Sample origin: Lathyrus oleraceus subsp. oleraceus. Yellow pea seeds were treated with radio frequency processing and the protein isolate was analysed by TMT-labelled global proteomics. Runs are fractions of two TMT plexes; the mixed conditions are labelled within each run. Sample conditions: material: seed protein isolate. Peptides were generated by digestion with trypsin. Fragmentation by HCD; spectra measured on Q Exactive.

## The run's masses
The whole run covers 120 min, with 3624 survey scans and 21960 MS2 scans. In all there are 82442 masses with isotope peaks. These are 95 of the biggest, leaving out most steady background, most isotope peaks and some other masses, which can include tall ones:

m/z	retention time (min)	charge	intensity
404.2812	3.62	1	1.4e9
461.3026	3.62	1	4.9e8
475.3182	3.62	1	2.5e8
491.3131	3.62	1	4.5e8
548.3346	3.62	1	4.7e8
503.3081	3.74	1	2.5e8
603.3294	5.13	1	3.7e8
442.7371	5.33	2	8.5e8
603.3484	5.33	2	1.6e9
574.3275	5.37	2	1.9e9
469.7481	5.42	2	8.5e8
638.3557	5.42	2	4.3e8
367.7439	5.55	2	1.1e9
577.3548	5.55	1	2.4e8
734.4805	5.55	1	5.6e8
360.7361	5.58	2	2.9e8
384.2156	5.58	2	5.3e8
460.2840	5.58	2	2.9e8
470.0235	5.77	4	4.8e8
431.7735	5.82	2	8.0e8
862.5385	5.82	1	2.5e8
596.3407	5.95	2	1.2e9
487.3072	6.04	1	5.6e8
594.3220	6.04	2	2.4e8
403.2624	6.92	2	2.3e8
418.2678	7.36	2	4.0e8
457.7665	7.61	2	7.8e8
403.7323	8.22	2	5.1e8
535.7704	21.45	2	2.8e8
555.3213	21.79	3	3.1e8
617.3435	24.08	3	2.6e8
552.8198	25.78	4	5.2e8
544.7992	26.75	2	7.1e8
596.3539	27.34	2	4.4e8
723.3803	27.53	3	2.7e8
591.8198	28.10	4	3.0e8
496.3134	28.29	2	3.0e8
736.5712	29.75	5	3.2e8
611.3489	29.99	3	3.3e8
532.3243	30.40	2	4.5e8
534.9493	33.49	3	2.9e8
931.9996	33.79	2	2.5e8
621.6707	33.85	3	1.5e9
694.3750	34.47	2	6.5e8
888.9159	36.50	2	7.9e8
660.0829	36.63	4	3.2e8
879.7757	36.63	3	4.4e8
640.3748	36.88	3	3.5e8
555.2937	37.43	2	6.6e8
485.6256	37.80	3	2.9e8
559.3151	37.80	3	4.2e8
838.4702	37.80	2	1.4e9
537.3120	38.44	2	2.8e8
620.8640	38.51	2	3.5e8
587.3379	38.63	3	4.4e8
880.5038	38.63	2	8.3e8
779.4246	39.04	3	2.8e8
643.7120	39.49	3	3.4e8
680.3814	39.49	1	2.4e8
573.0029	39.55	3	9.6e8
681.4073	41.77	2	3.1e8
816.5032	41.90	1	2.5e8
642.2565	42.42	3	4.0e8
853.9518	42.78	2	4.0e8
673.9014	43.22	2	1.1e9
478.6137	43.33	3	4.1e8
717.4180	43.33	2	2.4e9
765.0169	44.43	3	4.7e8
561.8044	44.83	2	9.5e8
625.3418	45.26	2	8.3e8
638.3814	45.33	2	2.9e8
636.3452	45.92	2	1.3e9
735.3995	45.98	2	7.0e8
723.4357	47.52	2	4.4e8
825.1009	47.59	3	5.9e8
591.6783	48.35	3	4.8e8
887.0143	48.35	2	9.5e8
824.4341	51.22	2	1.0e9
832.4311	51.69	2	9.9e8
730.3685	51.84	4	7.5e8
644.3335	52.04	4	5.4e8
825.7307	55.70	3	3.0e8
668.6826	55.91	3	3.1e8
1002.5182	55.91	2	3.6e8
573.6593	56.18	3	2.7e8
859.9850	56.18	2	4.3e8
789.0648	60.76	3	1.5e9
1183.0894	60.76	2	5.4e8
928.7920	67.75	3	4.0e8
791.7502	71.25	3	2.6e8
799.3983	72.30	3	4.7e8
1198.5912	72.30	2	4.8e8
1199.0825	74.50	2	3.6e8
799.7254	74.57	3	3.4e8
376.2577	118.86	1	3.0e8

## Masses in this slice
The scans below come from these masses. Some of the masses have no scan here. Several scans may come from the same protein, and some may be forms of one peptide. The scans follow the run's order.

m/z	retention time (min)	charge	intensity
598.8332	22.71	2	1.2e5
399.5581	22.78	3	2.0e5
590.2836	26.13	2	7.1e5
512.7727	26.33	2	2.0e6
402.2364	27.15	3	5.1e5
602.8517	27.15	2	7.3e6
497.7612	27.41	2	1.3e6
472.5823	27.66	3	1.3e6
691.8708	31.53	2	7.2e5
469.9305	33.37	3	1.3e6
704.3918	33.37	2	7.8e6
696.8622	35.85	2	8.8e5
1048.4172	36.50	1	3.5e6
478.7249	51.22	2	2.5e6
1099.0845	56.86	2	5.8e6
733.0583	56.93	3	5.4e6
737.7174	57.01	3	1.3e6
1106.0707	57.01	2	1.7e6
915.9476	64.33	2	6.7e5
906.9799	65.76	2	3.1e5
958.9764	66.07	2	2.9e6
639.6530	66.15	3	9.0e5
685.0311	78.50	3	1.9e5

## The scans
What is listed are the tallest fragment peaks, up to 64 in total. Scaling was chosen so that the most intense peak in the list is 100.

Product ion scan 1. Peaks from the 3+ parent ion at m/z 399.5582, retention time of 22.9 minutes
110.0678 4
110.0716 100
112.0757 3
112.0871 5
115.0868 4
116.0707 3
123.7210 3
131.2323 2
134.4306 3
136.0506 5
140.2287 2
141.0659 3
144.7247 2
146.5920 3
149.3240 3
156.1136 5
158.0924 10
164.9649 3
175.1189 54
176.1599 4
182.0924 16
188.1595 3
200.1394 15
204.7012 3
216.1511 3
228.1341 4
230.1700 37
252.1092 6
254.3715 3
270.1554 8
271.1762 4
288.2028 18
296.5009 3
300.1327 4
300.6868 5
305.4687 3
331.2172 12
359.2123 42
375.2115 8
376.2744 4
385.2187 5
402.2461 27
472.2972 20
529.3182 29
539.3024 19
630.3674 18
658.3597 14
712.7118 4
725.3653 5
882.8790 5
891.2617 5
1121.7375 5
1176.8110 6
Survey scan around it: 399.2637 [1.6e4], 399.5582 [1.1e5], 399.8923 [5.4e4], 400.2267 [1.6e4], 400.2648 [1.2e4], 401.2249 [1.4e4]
Peak assignments: y1 +R 175.1189; y2 +L 288.2028; y3 +N 402.2461; y4 +H 539.3024; y4^2 270.1554; y6 +GE 725.3653; b1 +[+229.1629]-E 359.2123; b2 +L 472.2972; b3 +G 529.3182; b4 +E 658.3597; y1-NH3 158.0924; y2-NH3 271.1762; y3-NH3 385.2187; a1 331.2172; a4 630.3674; internal-NL-CO 200.1394; internal-NL 228.1341; internal-HN 252.1092; H immonium 110.0716; R-NH3 immonium 112.0871; intact tag 230.1700
Top hit: [+229.1629]-ELGEHNLR (near certain)

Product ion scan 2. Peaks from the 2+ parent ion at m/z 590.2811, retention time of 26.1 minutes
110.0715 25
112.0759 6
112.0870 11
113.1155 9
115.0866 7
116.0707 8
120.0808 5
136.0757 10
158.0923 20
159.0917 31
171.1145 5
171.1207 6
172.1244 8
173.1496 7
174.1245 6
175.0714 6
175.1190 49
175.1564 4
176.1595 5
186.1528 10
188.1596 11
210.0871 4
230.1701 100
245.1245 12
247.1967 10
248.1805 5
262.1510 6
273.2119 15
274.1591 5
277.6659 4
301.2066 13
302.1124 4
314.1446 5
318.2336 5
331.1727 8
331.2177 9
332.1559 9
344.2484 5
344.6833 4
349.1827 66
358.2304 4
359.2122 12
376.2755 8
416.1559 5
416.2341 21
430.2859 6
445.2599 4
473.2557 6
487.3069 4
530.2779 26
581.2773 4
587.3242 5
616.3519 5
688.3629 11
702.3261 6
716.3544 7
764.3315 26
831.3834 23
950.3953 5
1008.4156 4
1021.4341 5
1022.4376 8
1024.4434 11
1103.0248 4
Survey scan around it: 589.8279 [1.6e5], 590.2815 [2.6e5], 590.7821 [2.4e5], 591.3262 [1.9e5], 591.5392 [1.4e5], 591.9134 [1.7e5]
Peak assignments: y1 +R 175.1190; y2 +S 262.1510; y3 +S 349.1827; y7 764.3315; b1 +[+229.1629]-A 301.2066; b2 +D 416.2341; b3 +G 473.2557; b4 +G 530.2779; b5 +W 716.3544; b6 +D 831.3834; y1-NH3 158.0923; y2-NH3 245.1245; y3-H2O 331.1727; y3-NH3 332.1559; a1 273.2119; a3 445.2599; a5 688.3629; precursor-H2O^2 581.2773; internal-SS 175.0714; internal-WD 302.1124; internal-DGGW 416.1559; R-NH3 immonium 112.0870; W immonium 159.0917; intact tag 230.1701
Top hit: [+229.1629]-ADGGWDSSR (near certain)

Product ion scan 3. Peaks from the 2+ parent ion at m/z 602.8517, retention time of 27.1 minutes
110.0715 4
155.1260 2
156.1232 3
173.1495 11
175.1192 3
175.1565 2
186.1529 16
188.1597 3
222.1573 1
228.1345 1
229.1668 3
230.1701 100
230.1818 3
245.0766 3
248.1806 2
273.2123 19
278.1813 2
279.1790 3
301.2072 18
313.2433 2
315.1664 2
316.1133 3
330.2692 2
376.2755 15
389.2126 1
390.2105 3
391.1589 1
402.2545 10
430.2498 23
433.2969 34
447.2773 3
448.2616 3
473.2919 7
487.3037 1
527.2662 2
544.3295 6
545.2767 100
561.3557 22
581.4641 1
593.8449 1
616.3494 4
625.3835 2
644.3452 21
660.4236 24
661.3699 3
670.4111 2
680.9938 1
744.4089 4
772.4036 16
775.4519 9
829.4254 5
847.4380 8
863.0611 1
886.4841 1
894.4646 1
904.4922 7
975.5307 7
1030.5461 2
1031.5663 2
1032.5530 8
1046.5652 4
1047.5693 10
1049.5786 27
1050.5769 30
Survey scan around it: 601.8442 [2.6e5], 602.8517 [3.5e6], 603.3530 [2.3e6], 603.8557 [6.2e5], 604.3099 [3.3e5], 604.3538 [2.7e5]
Peak assignments: y1 +K[+229.1629] 376.2755; y2 +G 433.2969; y3 +Q 561.3557; y4 +V 660.4236; y5 +D 775.4519; y6 +E 904.4922; b1 +[+229.1629]-A 301.2072; b2 +E 430.2498; b3 +D 545.2767; b4 +V 644.3452; b5 +Q 772.4036; b6 +G 829.4254; y3-NH3 544.3295; y6-H2O 886.4841; b3-H2O 527.2662; a1 273.2123; a2 402.2545; a4 616.3494; a5 744.4089; precursor-H2O^2 593.8449; internal-VQ 228.1345; internal-ED 245.0766; intact tag 230.1701
Top hit: [+229.1629]-AEDVQGK[+229.1629] (near certain)

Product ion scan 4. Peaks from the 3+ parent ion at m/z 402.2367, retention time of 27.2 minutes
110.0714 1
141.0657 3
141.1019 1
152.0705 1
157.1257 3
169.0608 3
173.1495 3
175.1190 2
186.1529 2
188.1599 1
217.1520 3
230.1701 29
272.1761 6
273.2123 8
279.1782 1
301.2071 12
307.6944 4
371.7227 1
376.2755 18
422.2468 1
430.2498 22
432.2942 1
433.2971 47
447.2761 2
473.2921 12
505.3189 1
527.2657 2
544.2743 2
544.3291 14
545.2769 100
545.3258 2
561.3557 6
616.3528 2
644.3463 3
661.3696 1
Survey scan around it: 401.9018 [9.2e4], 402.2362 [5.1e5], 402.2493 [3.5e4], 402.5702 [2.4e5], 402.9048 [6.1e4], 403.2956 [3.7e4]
The same neutral mass as scan 3, at another charge and at about the same time. Recurring here: scan 3's b1, b2, b3, b4, y1, y2 and y3.
Peak assignments: y1 +K[+229.1629] 376.2755; y2 +G 433.2971; y2^2 217.1520; y3 +Q 561.3557; b1 +[+229.1629]-A 301.2071; b2 +E 430.2498; b3 +D 545.2769; b4 +V 644.3463; y3-NH3 544.3291; b3-H2O 527.2657; a1 273.2123; a4 616.3528; intact tag 230.1701
Top hit: [+229.1629]-AEDVQGK[+229.1629] (near certain)

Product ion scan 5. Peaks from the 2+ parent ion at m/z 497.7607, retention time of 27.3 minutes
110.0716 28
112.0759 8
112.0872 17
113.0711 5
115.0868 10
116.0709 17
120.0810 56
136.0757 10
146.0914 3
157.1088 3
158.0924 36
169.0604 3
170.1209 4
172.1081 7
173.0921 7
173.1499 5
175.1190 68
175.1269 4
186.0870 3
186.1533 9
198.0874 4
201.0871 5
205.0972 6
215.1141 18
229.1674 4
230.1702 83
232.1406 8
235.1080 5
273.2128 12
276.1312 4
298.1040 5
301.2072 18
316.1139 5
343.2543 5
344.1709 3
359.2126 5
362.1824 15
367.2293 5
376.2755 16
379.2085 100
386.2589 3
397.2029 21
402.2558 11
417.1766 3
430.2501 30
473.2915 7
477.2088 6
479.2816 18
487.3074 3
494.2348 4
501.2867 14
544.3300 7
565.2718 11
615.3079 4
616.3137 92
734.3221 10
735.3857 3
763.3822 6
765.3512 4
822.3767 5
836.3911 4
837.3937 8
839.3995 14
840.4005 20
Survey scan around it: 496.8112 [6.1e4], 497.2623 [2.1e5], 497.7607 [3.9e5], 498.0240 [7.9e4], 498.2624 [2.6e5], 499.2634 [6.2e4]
Peak assignments: y1 +R 175.1190; y2 +G 232.1406; y3 +F 379.2085; y4 +D 494.2348; y5 +A 565.2718; b1 +[+229.1629]-A 301.2072; b2 +E 430.2501; b3 +A 501.2867; b4 +D 616.3137; b5 +F 763.3822; y1-H2O 157.1088; y1-NH3 158.0924; y2-NH3 215.1141; y3-NH3 362.1824; y4-NH3 477.2088; a1 273.2128; a2 402.2558; a3 473.2915; a5 735.3857; internal-EA-CO 173.0921; internal-EA 201.0871; internal-FG 205.0972; internal-EAD-H2O 298.1040; internal-EAD 316.1139; R-NH3 immonium 112.0872; F immonium 120.0810; intact tag 230.1702
Top hit: [+229.1629]-AEADFGR (near certain)

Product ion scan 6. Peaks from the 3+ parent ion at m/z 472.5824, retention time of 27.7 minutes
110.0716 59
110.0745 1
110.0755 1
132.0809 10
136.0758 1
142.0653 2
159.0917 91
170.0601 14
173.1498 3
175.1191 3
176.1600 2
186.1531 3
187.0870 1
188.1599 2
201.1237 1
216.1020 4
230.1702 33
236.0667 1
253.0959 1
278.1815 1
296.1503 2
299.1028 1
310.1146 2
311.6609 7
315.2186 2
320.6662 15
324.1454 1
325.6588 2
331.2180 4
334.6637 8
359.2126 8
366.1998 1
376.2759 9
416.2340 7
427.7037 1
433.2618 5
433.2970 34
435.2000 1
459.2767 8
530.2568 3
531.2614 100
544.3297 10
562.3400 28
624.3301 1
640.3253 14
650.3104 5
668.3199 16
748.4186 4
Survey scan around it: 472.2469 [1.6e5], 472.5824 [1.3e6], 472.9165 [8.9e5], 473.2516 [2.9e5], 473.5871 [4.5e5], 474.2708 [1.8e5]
Peak assignments: y1 +K[+229.1629] 376.2759; y2 +G 433.2970; y3 +E 562.3400; y4 +W 748.4186; b1 +[+229.1629]-E 359.2126; b2 +G 416.2340; b3 +D 531.2614; b4 +H 668.3199; b4^2 334.6637; b5^2 +W 427.7037; y3-H2O 544.3297; y4-NH3^2 366.1998; b4-H2O 650.3104; b4-H2O^2 325.6588; a1 331.2180; a4 640.3253; internal-HW-CO 296.1503; internal-GDH 310.1146; internal-HW 324.1454; H immonium 110.0716; W immonium 159.0917; intact tag 230.1702
Top hit: [+229.1629]-EGDHWEGK[+229.1629] (near certain)

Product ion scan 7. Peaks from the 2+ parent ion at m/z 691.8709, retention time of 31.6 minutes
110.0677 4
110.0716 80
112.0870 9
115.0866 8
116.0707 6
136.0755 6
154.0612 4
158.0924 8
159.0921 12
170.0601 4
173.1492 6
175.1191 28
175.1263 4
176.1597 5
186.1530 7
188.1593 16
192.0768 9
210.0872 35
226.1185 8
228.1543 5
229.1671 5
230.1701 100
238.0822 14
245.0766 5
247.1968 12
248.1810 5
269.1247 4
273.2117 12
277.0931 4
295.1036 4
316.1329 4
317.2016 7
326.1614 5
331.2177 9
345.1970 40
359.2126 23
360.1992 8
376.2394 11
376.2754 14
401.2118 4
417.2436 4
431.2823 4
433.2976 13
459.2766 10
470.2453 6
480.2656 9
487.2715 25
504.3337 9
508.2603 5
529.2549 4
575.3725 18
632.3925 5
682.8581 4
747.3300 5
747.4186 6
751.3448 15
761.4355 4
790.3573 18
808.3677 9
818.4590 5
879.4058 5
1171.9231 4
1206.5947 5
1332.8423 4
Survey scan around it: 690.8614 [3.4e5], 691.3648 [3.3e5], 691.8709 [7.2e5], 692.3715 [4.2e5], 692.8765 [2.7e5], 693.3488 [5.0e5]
Peak assignments: y1 +K[+229.1629] 376.2754; y2 +Q 504.3337; y3 +A 575.3725; y4 +G 632.3925; y5 +D 747.4186; b1 +[+229.1629]-D 345.1970; b2 +Y 508.2603; b5 +AGD 751.3448; b6 +G 808.3677; b7 +A 879.4058; b6-H2O 790.3573; a1 317.2016; a2 480.2656; precursor-H2O^2 682.8581; Y immonium 136.0755; intact tag 230.1701
Top hit: [+229.1629]-DYAGDGAQK[+229.1629] (likely)

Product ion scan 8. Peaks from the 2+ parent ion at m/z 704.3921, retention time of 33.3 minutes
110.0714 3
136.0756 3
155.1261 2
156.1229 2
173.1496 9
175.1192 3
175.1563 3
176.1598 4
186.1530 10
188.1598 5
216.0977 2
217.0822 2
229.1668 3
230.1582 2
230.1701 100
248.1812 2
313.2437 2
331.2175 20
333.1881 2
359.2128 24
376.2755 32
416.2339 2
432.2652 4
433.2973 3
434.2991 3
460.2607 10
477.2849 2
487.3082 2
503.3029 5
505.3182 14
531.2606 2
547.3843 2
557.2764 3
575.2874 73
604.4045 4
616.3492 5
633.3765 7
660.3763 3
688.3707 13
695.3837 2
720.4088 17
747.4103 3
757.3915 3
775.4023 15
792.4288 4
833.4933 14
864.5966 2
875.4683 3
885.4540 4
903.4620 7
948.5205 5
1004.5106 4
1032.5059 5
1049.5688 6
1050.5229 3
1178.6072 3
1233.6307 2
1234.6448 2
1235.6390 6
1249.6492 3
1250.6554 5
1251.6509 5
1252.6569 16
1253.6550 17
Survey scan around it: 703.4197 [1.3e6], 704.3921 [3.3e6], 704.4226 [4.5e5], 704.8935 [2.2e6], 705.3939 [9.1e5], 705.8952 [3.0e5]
Peak assignments: y1 +K[+229.1629] 376.2755; y2 +E 505.3182; y3 +Q 633.3765; y4 +S 720.4088; y5 +L 833.4933; y6 +D 948.5205; y7 +T 1049.5688; b1 +[+229.1629]-E 359.2128; b2 +T 460.2607; b3 +D 575.2874; b4 +L 688.3707; b5 +S 775.4023; b6 +Q 903.4620; b7 +E 1032.5059; y2-H2O 487.3082; y3-NH3 616.3492; b3-H2O 557.2764; b5-H2O 757.3915; b6-H2O 885.4540; a1 331.2175; a2 432.2652; a4 660.3763; a5 747.4103; a6 875.4683; a7 1004.5106; precursor-H2O^2 695.3837; internal-SQ 216.0977; internal-TD 217.0822; intact tag 230.1701
Top hit: [+229.1629]-ETDLSQEK[+229.1629] (near certain)

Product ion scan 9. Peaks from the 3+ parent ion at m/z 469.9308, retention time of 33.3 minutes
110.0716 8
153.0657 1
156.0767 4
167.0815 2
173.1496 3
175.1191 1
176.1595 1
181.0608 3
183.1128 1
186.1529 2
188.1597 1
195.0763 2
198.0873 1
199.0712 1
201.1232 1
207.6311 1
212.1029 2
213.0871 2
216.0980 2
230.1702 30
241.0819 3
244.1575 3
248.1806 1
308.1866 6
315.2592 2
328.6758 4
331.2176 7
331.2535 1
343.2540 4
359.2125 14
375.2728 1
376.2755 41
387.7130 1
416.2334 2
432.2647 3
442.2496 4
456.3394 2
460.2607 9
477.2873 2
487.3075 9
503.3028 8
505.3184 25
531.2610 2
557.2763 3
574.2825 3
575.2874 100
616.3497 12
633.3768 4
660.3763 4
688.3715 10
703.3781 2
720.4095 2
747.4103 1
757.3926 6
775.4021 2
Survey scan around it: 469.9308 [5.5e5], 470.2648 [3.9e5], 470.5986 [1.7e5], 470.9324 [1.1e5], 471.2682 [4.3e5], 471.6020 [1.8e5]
The same neutral mass as scan 8, at another charge and at about the same time. Shared peaks include that scan's b2, b3, b4, b5, y1, y2, y3 and y4.
Peak assignments: y1 +K[+229.1629] 376.2755; y2 +E 505.3184; y3 +Q 633.3768; y4 +S 720.4095; b1 +[+229.1629]-E 359.2125; b2 +T 460.2607; b3 +D 575.2874; b4 +L 688.3715; b5 +S 775.4021; y2-H2O 487.3075; y2-H2O^2 244.1575; y3-NH3 616.3497; y3-H2O^2 308.1866; y4-NH3 703.3781; b2-H2O 442.2496; b3-H2O 557.2763; b5-H2O 757.3926; a1 331.2176; a2 432.2647; a4 660.3763; a5 747.4103; internal-LS-H2O 183.1128; internal-SQ-H2O 198.0873; internal-LS 201.1232; internal-SQ 216.0980; intact tag 230.1702
Top hit: [+229.1629]-ETDLSQEK[+229.1629] (near certain)

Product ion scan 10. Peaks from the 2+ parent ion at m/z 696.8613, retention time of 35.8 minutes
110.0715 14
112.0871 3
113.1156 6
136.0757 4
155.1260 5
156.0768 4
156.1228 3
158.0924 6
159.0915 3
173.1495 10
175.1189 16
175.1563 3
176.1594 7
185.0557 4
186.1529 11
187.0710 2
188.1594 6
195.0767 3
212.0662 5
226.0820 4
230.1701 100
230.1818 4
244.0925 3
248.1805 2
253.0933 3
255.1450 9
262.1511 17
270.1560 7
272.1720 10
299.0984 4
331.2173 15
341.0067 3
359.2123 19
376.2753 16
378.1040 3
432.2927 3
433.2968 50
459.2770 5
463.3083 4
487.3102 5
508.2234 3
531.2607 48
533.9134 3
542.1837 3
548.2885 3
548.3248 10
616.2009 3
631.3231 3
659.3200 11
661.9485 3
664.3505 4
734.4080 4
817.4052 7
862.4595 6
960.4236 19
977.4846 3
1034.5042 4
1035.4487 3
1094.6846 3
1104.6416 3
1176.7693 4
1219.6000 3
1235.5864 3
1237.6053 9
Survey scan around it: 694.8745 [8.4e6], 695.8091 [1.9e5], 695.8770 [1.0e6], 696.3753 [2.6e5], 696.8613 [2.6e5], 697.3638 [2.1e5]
Peak assignments: y1 +K[+229.1629] 376.2753; y2 +G 433.2968; y3 +D 548.3248; y4 +W 734.4080; y5 +Q 862.4595; y6 +D 977.4846; y7 +G 1034.5042; b1 +[+229.1629]-E 359.2123; b3 +GD 531.2607; b4 +Q 659.3200; b6 +WD 960.4236; a1 331.2173; a4 631.3231; W immonium 159.0915; intact tag 230.1701
Top hit: [+229.1629]-EGDQWDGK[+229.1629] (near certain)

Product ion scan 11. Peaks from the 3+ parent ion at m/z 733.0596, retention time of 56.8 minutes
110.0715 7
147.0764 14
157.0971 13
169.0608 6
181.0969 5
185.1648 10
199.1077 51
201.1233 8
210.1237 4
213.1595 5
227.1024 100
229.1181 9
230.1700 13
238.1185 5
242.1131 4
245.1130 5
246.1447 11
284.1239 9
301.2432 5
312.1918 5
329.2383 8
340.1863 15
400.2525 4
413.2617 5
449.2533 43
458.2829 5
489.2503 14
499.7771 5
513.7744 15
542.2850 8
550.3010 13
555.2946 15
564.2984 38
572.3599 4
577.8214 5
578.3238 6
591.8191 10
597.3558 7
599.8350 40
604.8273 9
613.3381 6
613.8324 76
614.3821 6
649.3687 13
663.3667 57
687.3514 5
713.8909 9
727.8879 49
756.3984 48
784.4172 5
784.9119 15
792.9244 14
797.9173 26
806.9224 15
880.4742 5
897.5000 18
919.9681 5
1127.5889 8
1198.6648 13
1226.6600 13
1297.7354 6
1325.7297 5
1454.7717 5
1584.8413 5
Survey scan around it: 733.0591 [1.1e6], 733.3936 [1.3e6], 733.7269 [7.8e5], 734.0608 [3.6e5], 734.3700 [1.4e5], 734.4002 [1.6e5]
Peak assignments: y2 +GA 147.0764; y3 +V 246.1447; b1 +[+229.1629]-V 329.2383; b2 +E 458.2829; b3 +R 614.3821; b6 +PAD 897.5000; b6^2 449.2533; b7^2 +E 513.7744; b8 +T 1127.5889; b8^2 564.2984; b9 +V 1226.6600; b9^2 613.8324; b10 +V 1325.7297; b10^2 663.3667; b11 +E 1454.7717; b11^2 727.8879; b12^2 +G 756.3984; b13^2 +T 806.9224; b15^2 +PE 919.9681; b3-NH3 597.3558; b6-NH3 880.4742; b8-H2O^2 555.2946; b9-H2O^2 604.8273; b13-H2O^2 797.9173; a1 301.2432; a9 1198.6648; a10 1297.7354; internal-VG 157.0971; internal-TP-H2O 181.0969; internal-IV-CO 185.1648; internal-TP 199.1077; internal-TV 201.1233; internal-IV 213.1595; internal-PE 227.1024; internal-VE 229.1181; internal-PAD 284.1239; internal-PEI 340.1863; intact tag 230.1700
Top hit: [+229.1629]-VERPADETVVEGTPEIVGA (near certain)

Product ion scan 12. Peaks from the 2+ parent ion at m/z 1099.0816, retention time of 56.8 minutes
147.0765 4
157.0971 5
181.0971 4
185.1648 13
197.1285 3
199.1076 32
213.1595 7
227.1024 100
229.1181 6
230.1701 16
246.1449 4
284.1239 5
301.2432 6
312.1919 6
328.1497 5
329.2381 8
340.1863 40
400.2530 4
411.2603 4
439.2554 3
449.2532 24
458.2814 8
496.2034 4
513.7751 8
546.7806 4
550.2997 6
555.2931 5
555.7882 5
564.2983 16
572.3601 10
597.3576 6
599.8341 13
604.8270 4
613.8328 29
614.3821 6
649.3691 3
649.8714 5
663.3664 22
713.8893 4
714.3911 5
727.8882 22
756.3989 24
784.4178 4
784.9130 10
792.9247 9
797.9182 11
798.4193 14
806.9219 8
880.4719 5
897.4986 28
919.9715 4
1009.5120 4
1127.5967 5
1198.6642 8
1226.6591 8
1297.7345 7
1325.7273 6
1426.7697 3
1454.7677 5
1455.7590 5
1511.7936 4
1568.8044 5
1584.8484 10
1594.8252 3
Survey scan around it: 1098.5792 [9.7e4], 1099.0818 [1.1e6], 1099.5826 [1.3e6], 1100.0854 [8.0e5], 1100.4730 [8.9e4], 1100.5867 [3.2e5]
The same neutral mass as scan 11, at another charge and at about the same time. Shared peaks include that scan's b10^2, b11, b11^2, b12^2, b13^2, b15^2, y2 and y3.
Peak assignments: y2 +GA 147.0765; y3 +V 246.1449; b1 +[+229.1629]-V 329.2381; b2 +E 458.2814; b3 +R 614.3821; b6 +PAD 897.4986; b8 +ET 1127.5967; b9 +V 1226.6591; b9^2 613.8328; b10 +V 1325.7273; b10^2 663.3664; b11 +E 1454.7677; b11^2 727.8882; b12 +G 1511.7936; b12^2 756.3989; b13^2 +T 806.9219; b15^2 +PE 919.9715; b3-NH3 597.3576; b6-NH3 880.4719; b7-NH3 1009.5120; b9-H2O^2 604.8270; b13-H2O 1594.8252; b13-H2O^2 797.9182; a1 301.2432; a9 1198.6642; a10 1297.7345; a11 1426.7697; internal-PAD 284.1239; internal-TPE 328.1497; internal-PEI 340.1863; internal-PEIV 439.2554; intact tag 230.1701; b13-H2O^2 13C 798.4193; b11 13C 1455.7590
Top hit: [+229.1629]-VERPADETVVEGTPEIVGA (near certain)

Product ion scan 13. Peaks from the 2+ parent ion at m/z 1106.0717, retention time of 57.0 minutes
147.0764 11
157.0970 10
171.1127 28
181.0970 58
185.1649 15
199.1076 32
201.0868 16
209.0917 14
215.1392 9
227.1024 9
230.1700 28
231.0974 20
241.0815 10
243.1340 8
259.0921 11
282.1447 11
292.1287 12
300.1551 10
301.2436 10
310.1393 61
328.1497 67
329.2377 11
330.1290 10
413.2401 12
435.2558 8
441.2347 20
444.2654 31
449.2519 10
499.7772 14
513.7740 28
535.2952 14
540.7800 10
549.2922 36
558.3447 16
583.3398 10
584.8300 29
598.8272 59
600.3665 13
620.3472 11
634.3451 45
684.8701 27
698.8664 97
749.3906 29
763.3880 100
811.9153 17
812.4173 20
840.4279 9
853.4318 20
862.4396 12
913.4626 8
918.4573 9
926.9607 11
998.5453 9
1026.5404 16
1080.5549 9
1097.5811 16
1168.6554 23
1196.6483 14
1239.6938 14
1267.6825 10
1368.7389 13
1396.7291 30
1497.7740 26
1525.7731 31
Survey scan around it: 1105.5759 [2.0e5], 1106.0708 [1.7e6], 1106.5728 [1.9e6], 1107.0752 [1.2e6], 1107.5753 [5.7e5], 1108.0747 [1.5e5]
Peak assignments: y2 +GA 147.0764; b1 +[+229.1629]-V 329.2377; b2 +D 444.2654; b3 +R 600.3665; b7 1026.5404; b8 +A 1097.5811; b9 +V 1196.6483; b9^2 598.8272; b10 +A 1267.6825; b10^2 634.3451; b11 +E 1396.7291; b11^2 698.8664; b12 +E 1525.7731; b12^2 763.3880; b13^2 +P 811.9153; b14^2 +T 862.4396; b15^2 +E 926.9607; b3-NH3 583.3398; b8-NH3 1080.5549; b14-H2O^2 853.4318; a1 301.2436; a7 998.5453; a9 1168.6554; a10 1239.6938; a11 1368.7389; a12 1497.7740; internal-VG 157.0970; internal-AV 171.1127; internal-PT-H2O 181.0970; internal-PT 199.1076; internal-AE 201.0868; internal-EP-H2O 209.0917; internal-EI-CO 215.1392; internal-EP 227.1024; internal-TE 231.0974; internal-EE-H2O 241.0815; internal-EI 243.1340; internal-EE 259.0921; internal-EAV-H2O 282.1447; internal-EAV 300.1551; internal-EPT-H2O 310.1393; internal-EPT 328.1497; internal-AEE 330.1290; internal-PTEI 441.2347; intact tag 230.1700; b13^2 13C 812.4173
Top hit: [+229.1629]-VDRPAEEAVAEEPTEIVGA (near certain)

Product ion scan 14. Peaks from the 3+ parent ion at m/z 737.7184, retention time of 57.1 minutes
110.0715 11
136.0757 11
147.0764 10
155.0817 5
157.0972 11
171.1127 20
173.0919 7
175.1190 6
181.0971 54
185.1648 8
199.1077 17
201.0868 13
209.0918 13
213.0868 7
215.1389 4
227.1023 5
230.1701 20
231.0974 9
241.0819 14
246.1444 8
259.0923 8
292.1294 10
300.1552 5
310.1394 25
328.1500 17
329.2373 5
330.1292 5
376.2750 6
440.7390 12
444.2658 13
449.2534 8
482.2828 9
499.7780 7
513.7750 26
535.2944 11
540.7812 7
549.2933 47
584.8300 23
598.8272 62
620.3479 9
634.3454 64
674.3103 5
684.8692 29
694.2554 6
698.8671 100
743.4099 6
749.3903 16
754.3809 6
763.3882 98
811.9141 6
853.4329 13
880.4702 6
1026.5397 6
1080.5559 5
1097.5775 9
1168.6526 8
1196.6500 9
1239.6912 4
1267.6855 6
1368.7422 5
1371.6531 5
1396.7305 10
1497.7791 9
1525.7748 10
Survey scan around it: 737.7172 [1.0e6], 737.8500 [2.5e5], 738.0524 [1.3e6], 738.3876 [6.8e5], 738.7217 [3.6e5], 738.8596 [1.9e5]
Same neutral mass as scan 13, in a different charge state and at about the same time. The peaks in common include scan 13's b10, b10^2, b11, b11^2, b12, b12^2, b13^2 and y2.
Peak assignments: y2 +GA 147.0764; y3 +V 246.1444; b1 +[+229.1629]-V 329.2373; b2 +D 444.2658; b6^2 449.2534; b7 +E 1026.5397; b7^2 513.7750; b8 +A 1097.5775; b8^2 549.2933; b9 +V 1196.6500; b9^2 598.8272; b10 +A 1267.6855; b10^2 634.3454; b11 +E 1396.7305; b11^2 698.8671; b12 +E 1525.7748; b12^2 763.3882; b13^2 +P 811.9141; b6-NH3 880.4702; b6-NH3^2 440.7390; b8-NH3 1080.5559; b8-NH3^2 540.7812; b12-H2O^2 754.3809; b14-H2O^2 853.4329; a9 1168.6526; a10 1239.6912; a12 1497.7791; internal-VG 157.0972; internal-AV 171.1127; internal-AE-CO 173.0919; internal-PT-H2O 181.0971; internal-PT 199.1077; internal-AE 201.0868; internal-EP-H2O 209.0918; internal-TE-H2O 213.0868; internal-EP 227.1023; internal-TE 231.0974; internal-EE-H2O 241.0819; internal-EE 259.0923; internal-EAV 300.1552; internal-EPT-H2O 310.1394; internal-EPT 328.1500; internal-AEE 330.1292; intact tag 230.1701
Top hit: [+229.1629]-VDRPAEEAVAEEPTEIVGA (near certain)

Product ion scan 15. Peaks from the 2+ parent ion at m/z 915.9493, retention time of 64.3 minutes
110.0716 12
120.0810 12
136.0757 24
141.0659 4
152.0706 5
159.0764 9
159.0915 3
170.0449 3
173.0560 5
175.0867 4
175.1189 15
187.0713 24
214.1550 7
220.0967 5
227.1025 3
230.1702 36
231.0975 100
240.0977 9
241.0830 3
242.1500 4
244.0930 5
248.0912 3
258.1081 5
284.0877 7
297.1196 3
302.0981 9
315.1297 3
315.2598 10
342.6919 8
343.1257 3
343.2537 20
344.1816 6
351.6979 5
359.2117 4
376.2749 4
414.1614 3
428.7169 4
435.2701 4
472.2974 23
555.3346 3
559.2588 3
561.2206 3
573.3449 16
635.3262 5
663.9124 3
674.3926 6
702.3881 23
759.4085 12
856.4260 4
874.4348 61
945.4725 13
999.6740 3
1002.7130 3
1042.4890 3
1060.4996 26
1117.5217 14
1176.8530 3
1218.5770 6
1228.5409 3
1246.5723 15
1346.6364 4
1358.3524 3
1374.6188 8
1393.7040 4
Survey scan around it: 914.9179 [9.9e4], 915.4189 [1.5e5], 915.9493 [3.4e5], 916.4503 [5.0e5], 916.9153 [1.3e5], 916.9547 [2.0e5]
Peak assignments: y2 +PD 231.0975; y3 +L 344.1816; b1 +[+229.1629]-I 343.2537; b2 +E 472.2974; b3 +T 573.3449; b4 +E 702.3881; b5 +G 759.4085; b6 +D 874.4348; b7 +A 945.4725; b8 +D 1060.4996; b9 +G 1117.5217; b10 +E 1246.5723; b11 +Q 1374.6188; b3-H2O 555.3346; b6-H2O 856.4260; b8-H2O 1042.4890; a1 315.2598; a4 674.3926; internal-EG-CO 159.0764; internal-GD 173.0560; internal-EG 187.0713; internal-QI-CO 214.1550; internal-EQ-H2O 240.0977; internal-QI 242.1500; internal-GDA 244.0930; internal-EQ 258.1081; internal-EGD-H2O 284.0877; internal-GEQ-H2O 297.1196; internal-EGD 302.0981; internal-GEQ 315.1297; intact tag 230.1702
Top hit: [+229.1629]-IETEGDADGEQILPD (near certain)

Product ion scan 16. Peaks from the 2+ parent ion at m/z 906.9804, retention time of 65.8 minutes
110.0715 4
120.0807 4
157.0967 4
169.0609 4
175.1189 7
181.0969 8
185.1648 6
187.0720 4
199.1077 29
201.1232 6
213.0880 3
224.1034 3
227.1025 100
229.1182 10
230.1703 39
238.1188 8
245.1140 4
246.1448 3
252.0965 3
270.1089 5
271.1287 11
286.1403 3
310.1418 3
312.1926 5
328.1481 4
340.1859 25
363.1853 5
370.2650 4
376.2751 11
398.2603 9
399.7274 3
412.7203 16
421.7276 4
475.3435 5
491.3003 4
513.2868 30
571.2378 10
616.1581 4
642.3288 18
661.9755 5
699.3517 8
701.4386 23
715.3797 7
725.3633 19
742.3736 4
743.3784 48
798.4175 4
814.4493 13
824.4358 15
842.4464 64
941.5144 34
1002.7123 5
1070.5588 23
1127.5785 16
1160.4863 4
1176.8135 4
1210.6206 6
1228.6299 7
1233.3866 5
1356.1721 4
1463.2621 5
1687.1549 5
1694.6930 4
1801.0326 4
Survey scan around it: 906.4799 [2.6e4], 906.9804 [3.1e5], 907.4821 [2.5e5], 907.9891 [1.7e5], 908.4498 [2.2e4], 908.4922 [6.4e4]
Compared with scan 12, this peptide measures about 384.20 Da lighter. Shared peaks include scan 12's y3. Moved by the same mass: that scan's b6 to 513.2868 (b3 here), b8 to 743.3784 (b5 here), b9 to 842.4464 (b6 here), b10 to 941.5144 (b7 here), b11 to 1070.5588 (b8 here).
Peak assignments: y3 +VGA 246.1448; b2 +[+229.1629]-PA 398.2603; b3 +D 513.2868; b4 +E 642.3288; b5 +T 743.3784; b6 +V 842.4464; b7 +V 941.5144; b8 +E 1070.5588; b9 +G 1127.5785; b10 +T 1228.6299; b5-H2O 725.3633; b6-H2O 824.4358; b10-H2O 1210.6206; a2 370.2650; a5 715.3797; a6 814.4493; internal-VEG 286.1403; internal-TPE-H2O 310.1418; internal-TPE 328.1481; internal-PEI 340.1859; intact tag 230.1703
Top hit: [+229.1629]-PADETVVEGTPEIVGA (near certain)

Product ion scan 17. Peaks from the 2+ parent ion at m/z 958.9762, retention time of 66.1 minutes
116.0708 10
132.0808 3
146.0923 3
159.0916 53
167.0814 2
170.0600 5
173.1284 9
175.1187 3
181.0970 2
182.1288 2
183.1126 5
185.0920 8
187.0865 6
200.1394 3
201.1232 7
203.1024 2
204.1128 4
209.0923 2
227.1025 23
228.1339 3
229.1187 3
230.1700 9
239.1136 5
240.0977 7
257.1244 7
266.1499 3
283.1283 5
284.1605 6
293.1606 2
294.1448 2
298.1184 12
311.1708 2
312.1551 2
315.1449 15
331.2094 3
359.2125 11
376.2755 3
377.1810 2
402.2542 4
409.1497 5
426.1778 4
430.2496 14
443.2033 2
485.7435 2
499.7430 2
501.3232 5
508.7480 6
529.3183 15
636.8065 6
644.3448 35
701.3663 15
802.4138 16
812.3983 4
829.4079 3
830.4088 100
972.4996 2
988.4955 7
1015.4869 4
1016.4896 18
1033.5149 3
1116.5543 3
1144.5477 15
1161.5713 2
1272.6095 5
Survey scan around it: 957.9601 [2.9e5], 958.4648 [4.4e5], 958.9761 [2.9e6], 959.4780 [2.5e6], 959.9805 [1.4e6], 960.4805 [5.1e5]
Peak assignments: y1 +P 116.0708; b1 +[+229.1629]-E 359.2125; b2 +A 430.2496; b3 +V 529.3183; b4 +D 644.3448; b5 +G 701.3663; b6 +E 830.4088; b7 +W 1016.4896; b8 +Q 1144.5477; b9 +Q 1272.6095; y2-H2O 227.1025; b6-H2O 812.3983; a2 402.2542; a3 501.3232; a6 802.4138; a7 988.4955; a8 1116.5543; internal-VT-CO 173.1284; internal-VT-H2O 183.1126; internal-TT-H2O 185.0920; internal-QV-CO 200.1394; internal-VT 201.1232; internal-TT 203.1024; internal-QV 228.1339; internal-VE 229.1187; internal-QQ 257.1244; internal-WQ 315.1449; internal-WQQ 443.2033; W immonium 159.0916; intact tag 230.1700
Top hit: [+229.1629]-EAVDGEWQQVTTVEP (near certain)

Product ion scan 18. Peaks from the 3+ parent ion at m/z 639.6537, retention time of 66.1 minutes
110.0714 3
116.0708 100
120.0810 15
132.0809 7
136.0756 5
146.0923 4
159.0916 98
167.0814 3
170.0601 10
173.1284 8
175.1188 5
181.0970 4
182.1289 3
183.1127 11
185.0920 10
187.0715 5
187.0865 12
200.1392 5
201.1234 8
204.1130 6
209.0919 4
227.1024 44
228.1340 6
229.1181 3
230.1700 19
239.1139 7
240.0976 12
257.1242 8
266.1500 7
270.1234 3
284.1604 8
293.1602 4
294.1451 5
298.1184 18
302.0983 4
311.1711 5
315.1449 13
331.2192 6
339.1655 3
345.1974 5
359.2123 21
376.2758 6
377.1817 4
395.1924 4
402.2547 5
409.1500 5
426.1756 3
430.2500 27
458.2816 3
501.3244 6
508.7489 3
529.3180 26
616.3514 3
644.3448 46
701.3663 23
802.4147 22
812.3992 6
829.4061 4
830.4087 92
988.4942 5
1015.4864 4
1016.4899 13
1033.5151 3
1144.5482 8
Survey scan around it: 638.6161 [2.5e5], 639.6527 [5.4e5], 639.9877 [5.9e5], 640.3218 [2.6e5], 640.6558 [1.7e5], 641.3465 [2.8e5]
Same neutral mass as scan 17, at another charge and at about the same time. Shared peaks include that scan's b2, b3, b4, b5, b6, b7, b8 and y1.
Peak assignments: y1 +P 116.0708; b1 +[+229.1629]-E 359.2123; b2 +A 430.2500; b3 +V 529.3180; b4 +D 644.3448; b5 +G 701.3663; b6 +E 830.4087; b7 +W 1016.4899; b8 +Q 1144.5482; y2-H2O 227.1024; b6-H2O 812.3992; a1 331.2192; a2 402.2547; a3 501.3244; a4 616.3514; a6 802.4147; a7 988.4942; internal-VT-CO 173.1284; internal-VT-H2O 183.1127; internal-GE 187.0715; internal-QV-CO 200.1392; internal-VT 201.1234; internal-QV 228.1340; internal-VE 229.1181; internal-QQ 257.1242; internal-DGE 302.0983; internal-WQ 315.1449; W immonium 159.0916; intact tag 230.1700
Top hit: [+229.1629]-EAVDGEWQQVTTVEP (near certain)

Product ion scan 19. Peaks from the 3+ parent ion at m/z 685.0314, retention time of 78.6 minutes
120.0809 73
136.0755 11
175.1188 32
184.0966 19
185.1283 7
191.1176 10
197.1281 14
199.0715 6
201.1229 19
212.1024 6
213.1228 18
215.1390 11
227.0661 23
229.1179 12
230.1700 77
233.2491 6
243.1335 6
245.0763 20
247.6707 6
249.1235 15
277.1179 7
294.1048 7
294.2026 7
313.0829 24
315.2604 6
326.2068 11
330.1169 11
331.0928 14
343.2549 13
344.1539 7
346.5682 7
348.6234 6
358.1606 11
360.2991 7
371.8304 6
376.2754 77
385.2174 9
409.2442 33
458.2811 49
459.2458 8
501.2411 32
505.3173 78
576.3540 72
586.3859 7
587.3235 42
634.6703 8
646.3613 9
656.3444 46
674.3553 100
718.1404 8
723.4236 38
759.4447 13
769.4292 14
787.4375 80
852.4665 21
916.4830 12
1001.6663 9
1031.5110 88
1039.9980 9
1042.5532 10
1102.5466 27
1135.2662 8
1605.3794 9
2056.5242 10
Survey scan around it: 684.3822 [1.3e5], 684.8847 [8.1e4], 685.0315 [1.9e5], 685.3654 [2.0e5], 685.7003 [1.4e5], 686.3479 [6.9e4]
Peak assignments: y1 +K[+229.1629] 376.2754; y2 +E 505.3173; y3 +A 576.3540; y4 +F 723.4236; y5 +E 852.4665; b1 +[+229.1629]-I 343.2549; b2 +D 458.2811; b3 +E 587.3235; b4 +S 674.3553; b5 +L 787.4375; b6 +E 916.4830; b7 +D 1031.5110; b8 +A 1102.5466; b4-H2O 656.3444; b5-H2O 769.4292; a1 315.2604; a4 646.3613; a5 759.4447; internal-SL 201.1229; internal-LE-CO 215.1390; internal-DE-H2O 227.0661; internal-VE 229.1179; internal-LE 243.1335; internal-DE 245.0763; internal-EF-CO 249.1235; internal-EF 277.1179; internal-LED 358.1606; F immonium 120.0809; intact tag 230.1700
Top hit: [+229.1629]-IDESLEDAVEFAEK[+229.1629] (near certain)

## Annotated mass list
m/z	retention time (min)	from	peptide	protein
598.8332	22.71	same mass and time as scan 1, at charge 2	[+229.1629]-ELGEHNLR	NAB domain-containing protein (A0A9D4VIP6)
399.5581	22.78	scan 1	[+229.1629]-ELGEHNLR	NAB domain-containing protein (A0A9D4VIP6)
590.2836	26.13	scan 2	[+229.1629]-ADGGWDSSR	Protein transport protein S13 B (A0A9D5B7R5)
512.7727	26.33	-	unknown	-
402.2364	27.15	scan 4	[+229.1629]-AEDVQGK[+229.1629]	Small ribosomal subunit protein eS1 (A0A9D5AY71)
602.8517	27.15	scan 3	[+229.1629]-AEDVQGK[+229.1629]	Small ribosomal subunit protein eS1 (A0A9D5AY71)
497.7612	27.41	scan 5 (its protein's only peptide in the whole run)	[+229.1629]-AEADFGR	AB hydrolase-1 domain-containing protein (A0A9D4X193) (rests on one peptide)
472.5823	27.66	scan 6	[+229.1629]-EGDHWEGK[+229.1629]	a variant or close relative of Protein transport protein S13 B (A0A9D5B7R5)
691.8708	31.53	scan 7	[+229.1629]-DYAGDGAQK[+229.1629] (uncertain)	-
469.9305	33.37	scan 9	[+229.1629]-ETDLSQEK[+229.1629]	Aminopeptidase (A0A9D4WJM1)
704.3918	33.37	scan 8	[+229.1629]-ETDLSQEK[+229.1629]	Aminopeptidase (A0A9D4WJM1)
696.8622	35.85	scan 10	[+229.1629]-EGDQWDGK[+229.1629]	Protein transport protein S13 B (A0A9D5B7R5)
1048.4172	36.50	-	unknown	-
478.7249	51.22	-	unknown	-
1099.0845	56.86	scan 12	[+229.1629]-VERPADETVVEGTPEIVGA	Small ribosomal subunit protein eS1 (A0A9D5AY71)
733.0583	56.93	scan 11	[+229.1629]-VERPADETVVEGTPEIVGA	Small ribosomal subunit protein eS1 (A0A9D5AY71)
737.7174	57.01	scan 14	[+229.1629]-VDRPAEEAVAEEPTEIVGA	a variant or close relative of Small ribosomal subunit protein eS1 (A0A9D5AY71)
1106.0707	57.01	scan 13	[+229.1629]-VDRPAEEAVAEEPTEIVGA	a variant or close relative of Small ribosomal subunit protein eS1 (A0A9D5AY71)
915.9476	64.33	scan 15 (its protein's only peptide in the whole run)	[+229.1629]-IETEGDADGEQILPD	T-complex protein 1 subunit gamma (A0A9D5BJK4) (rests on one peptide)
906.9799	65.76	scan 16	[+229.1629]-PADETVVEGTPEIVGA	Small ribosomal subunit protein eS1 (A0A9D5AY71)
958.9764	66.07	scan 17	[+229.1629]-EAVDGEWQQVTTVEP	Protein transport protein S13 B (A0A9D5B7R5)
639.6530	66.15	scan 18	[+229.1629]-EAVDGEWQQVTTVEP	Protein transport protein S13 B (A0A9D5B7R5)
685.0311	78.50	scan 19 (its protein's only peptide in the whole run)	[+229.1629]-IDESLEDAVEFAEK[+229.1629]	Pyruvate dehydrogenase E1 component subunit alpha (A0A9D4XLG9) (rests on one peptide)

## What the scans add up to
- Scans 2, 6, 10, 17 and 18: 4 peptides of Protein transport protein S13 B (KIW84_020346, A0A9D5B7R5) or of its close relatives.
- Scans 3, 4, 11, 12, 13, 14 and 16: 4 peptides of Small ribosomal subunit protein eS1 (KIW84_046421, A0A9D5AY71) or of its close relatives.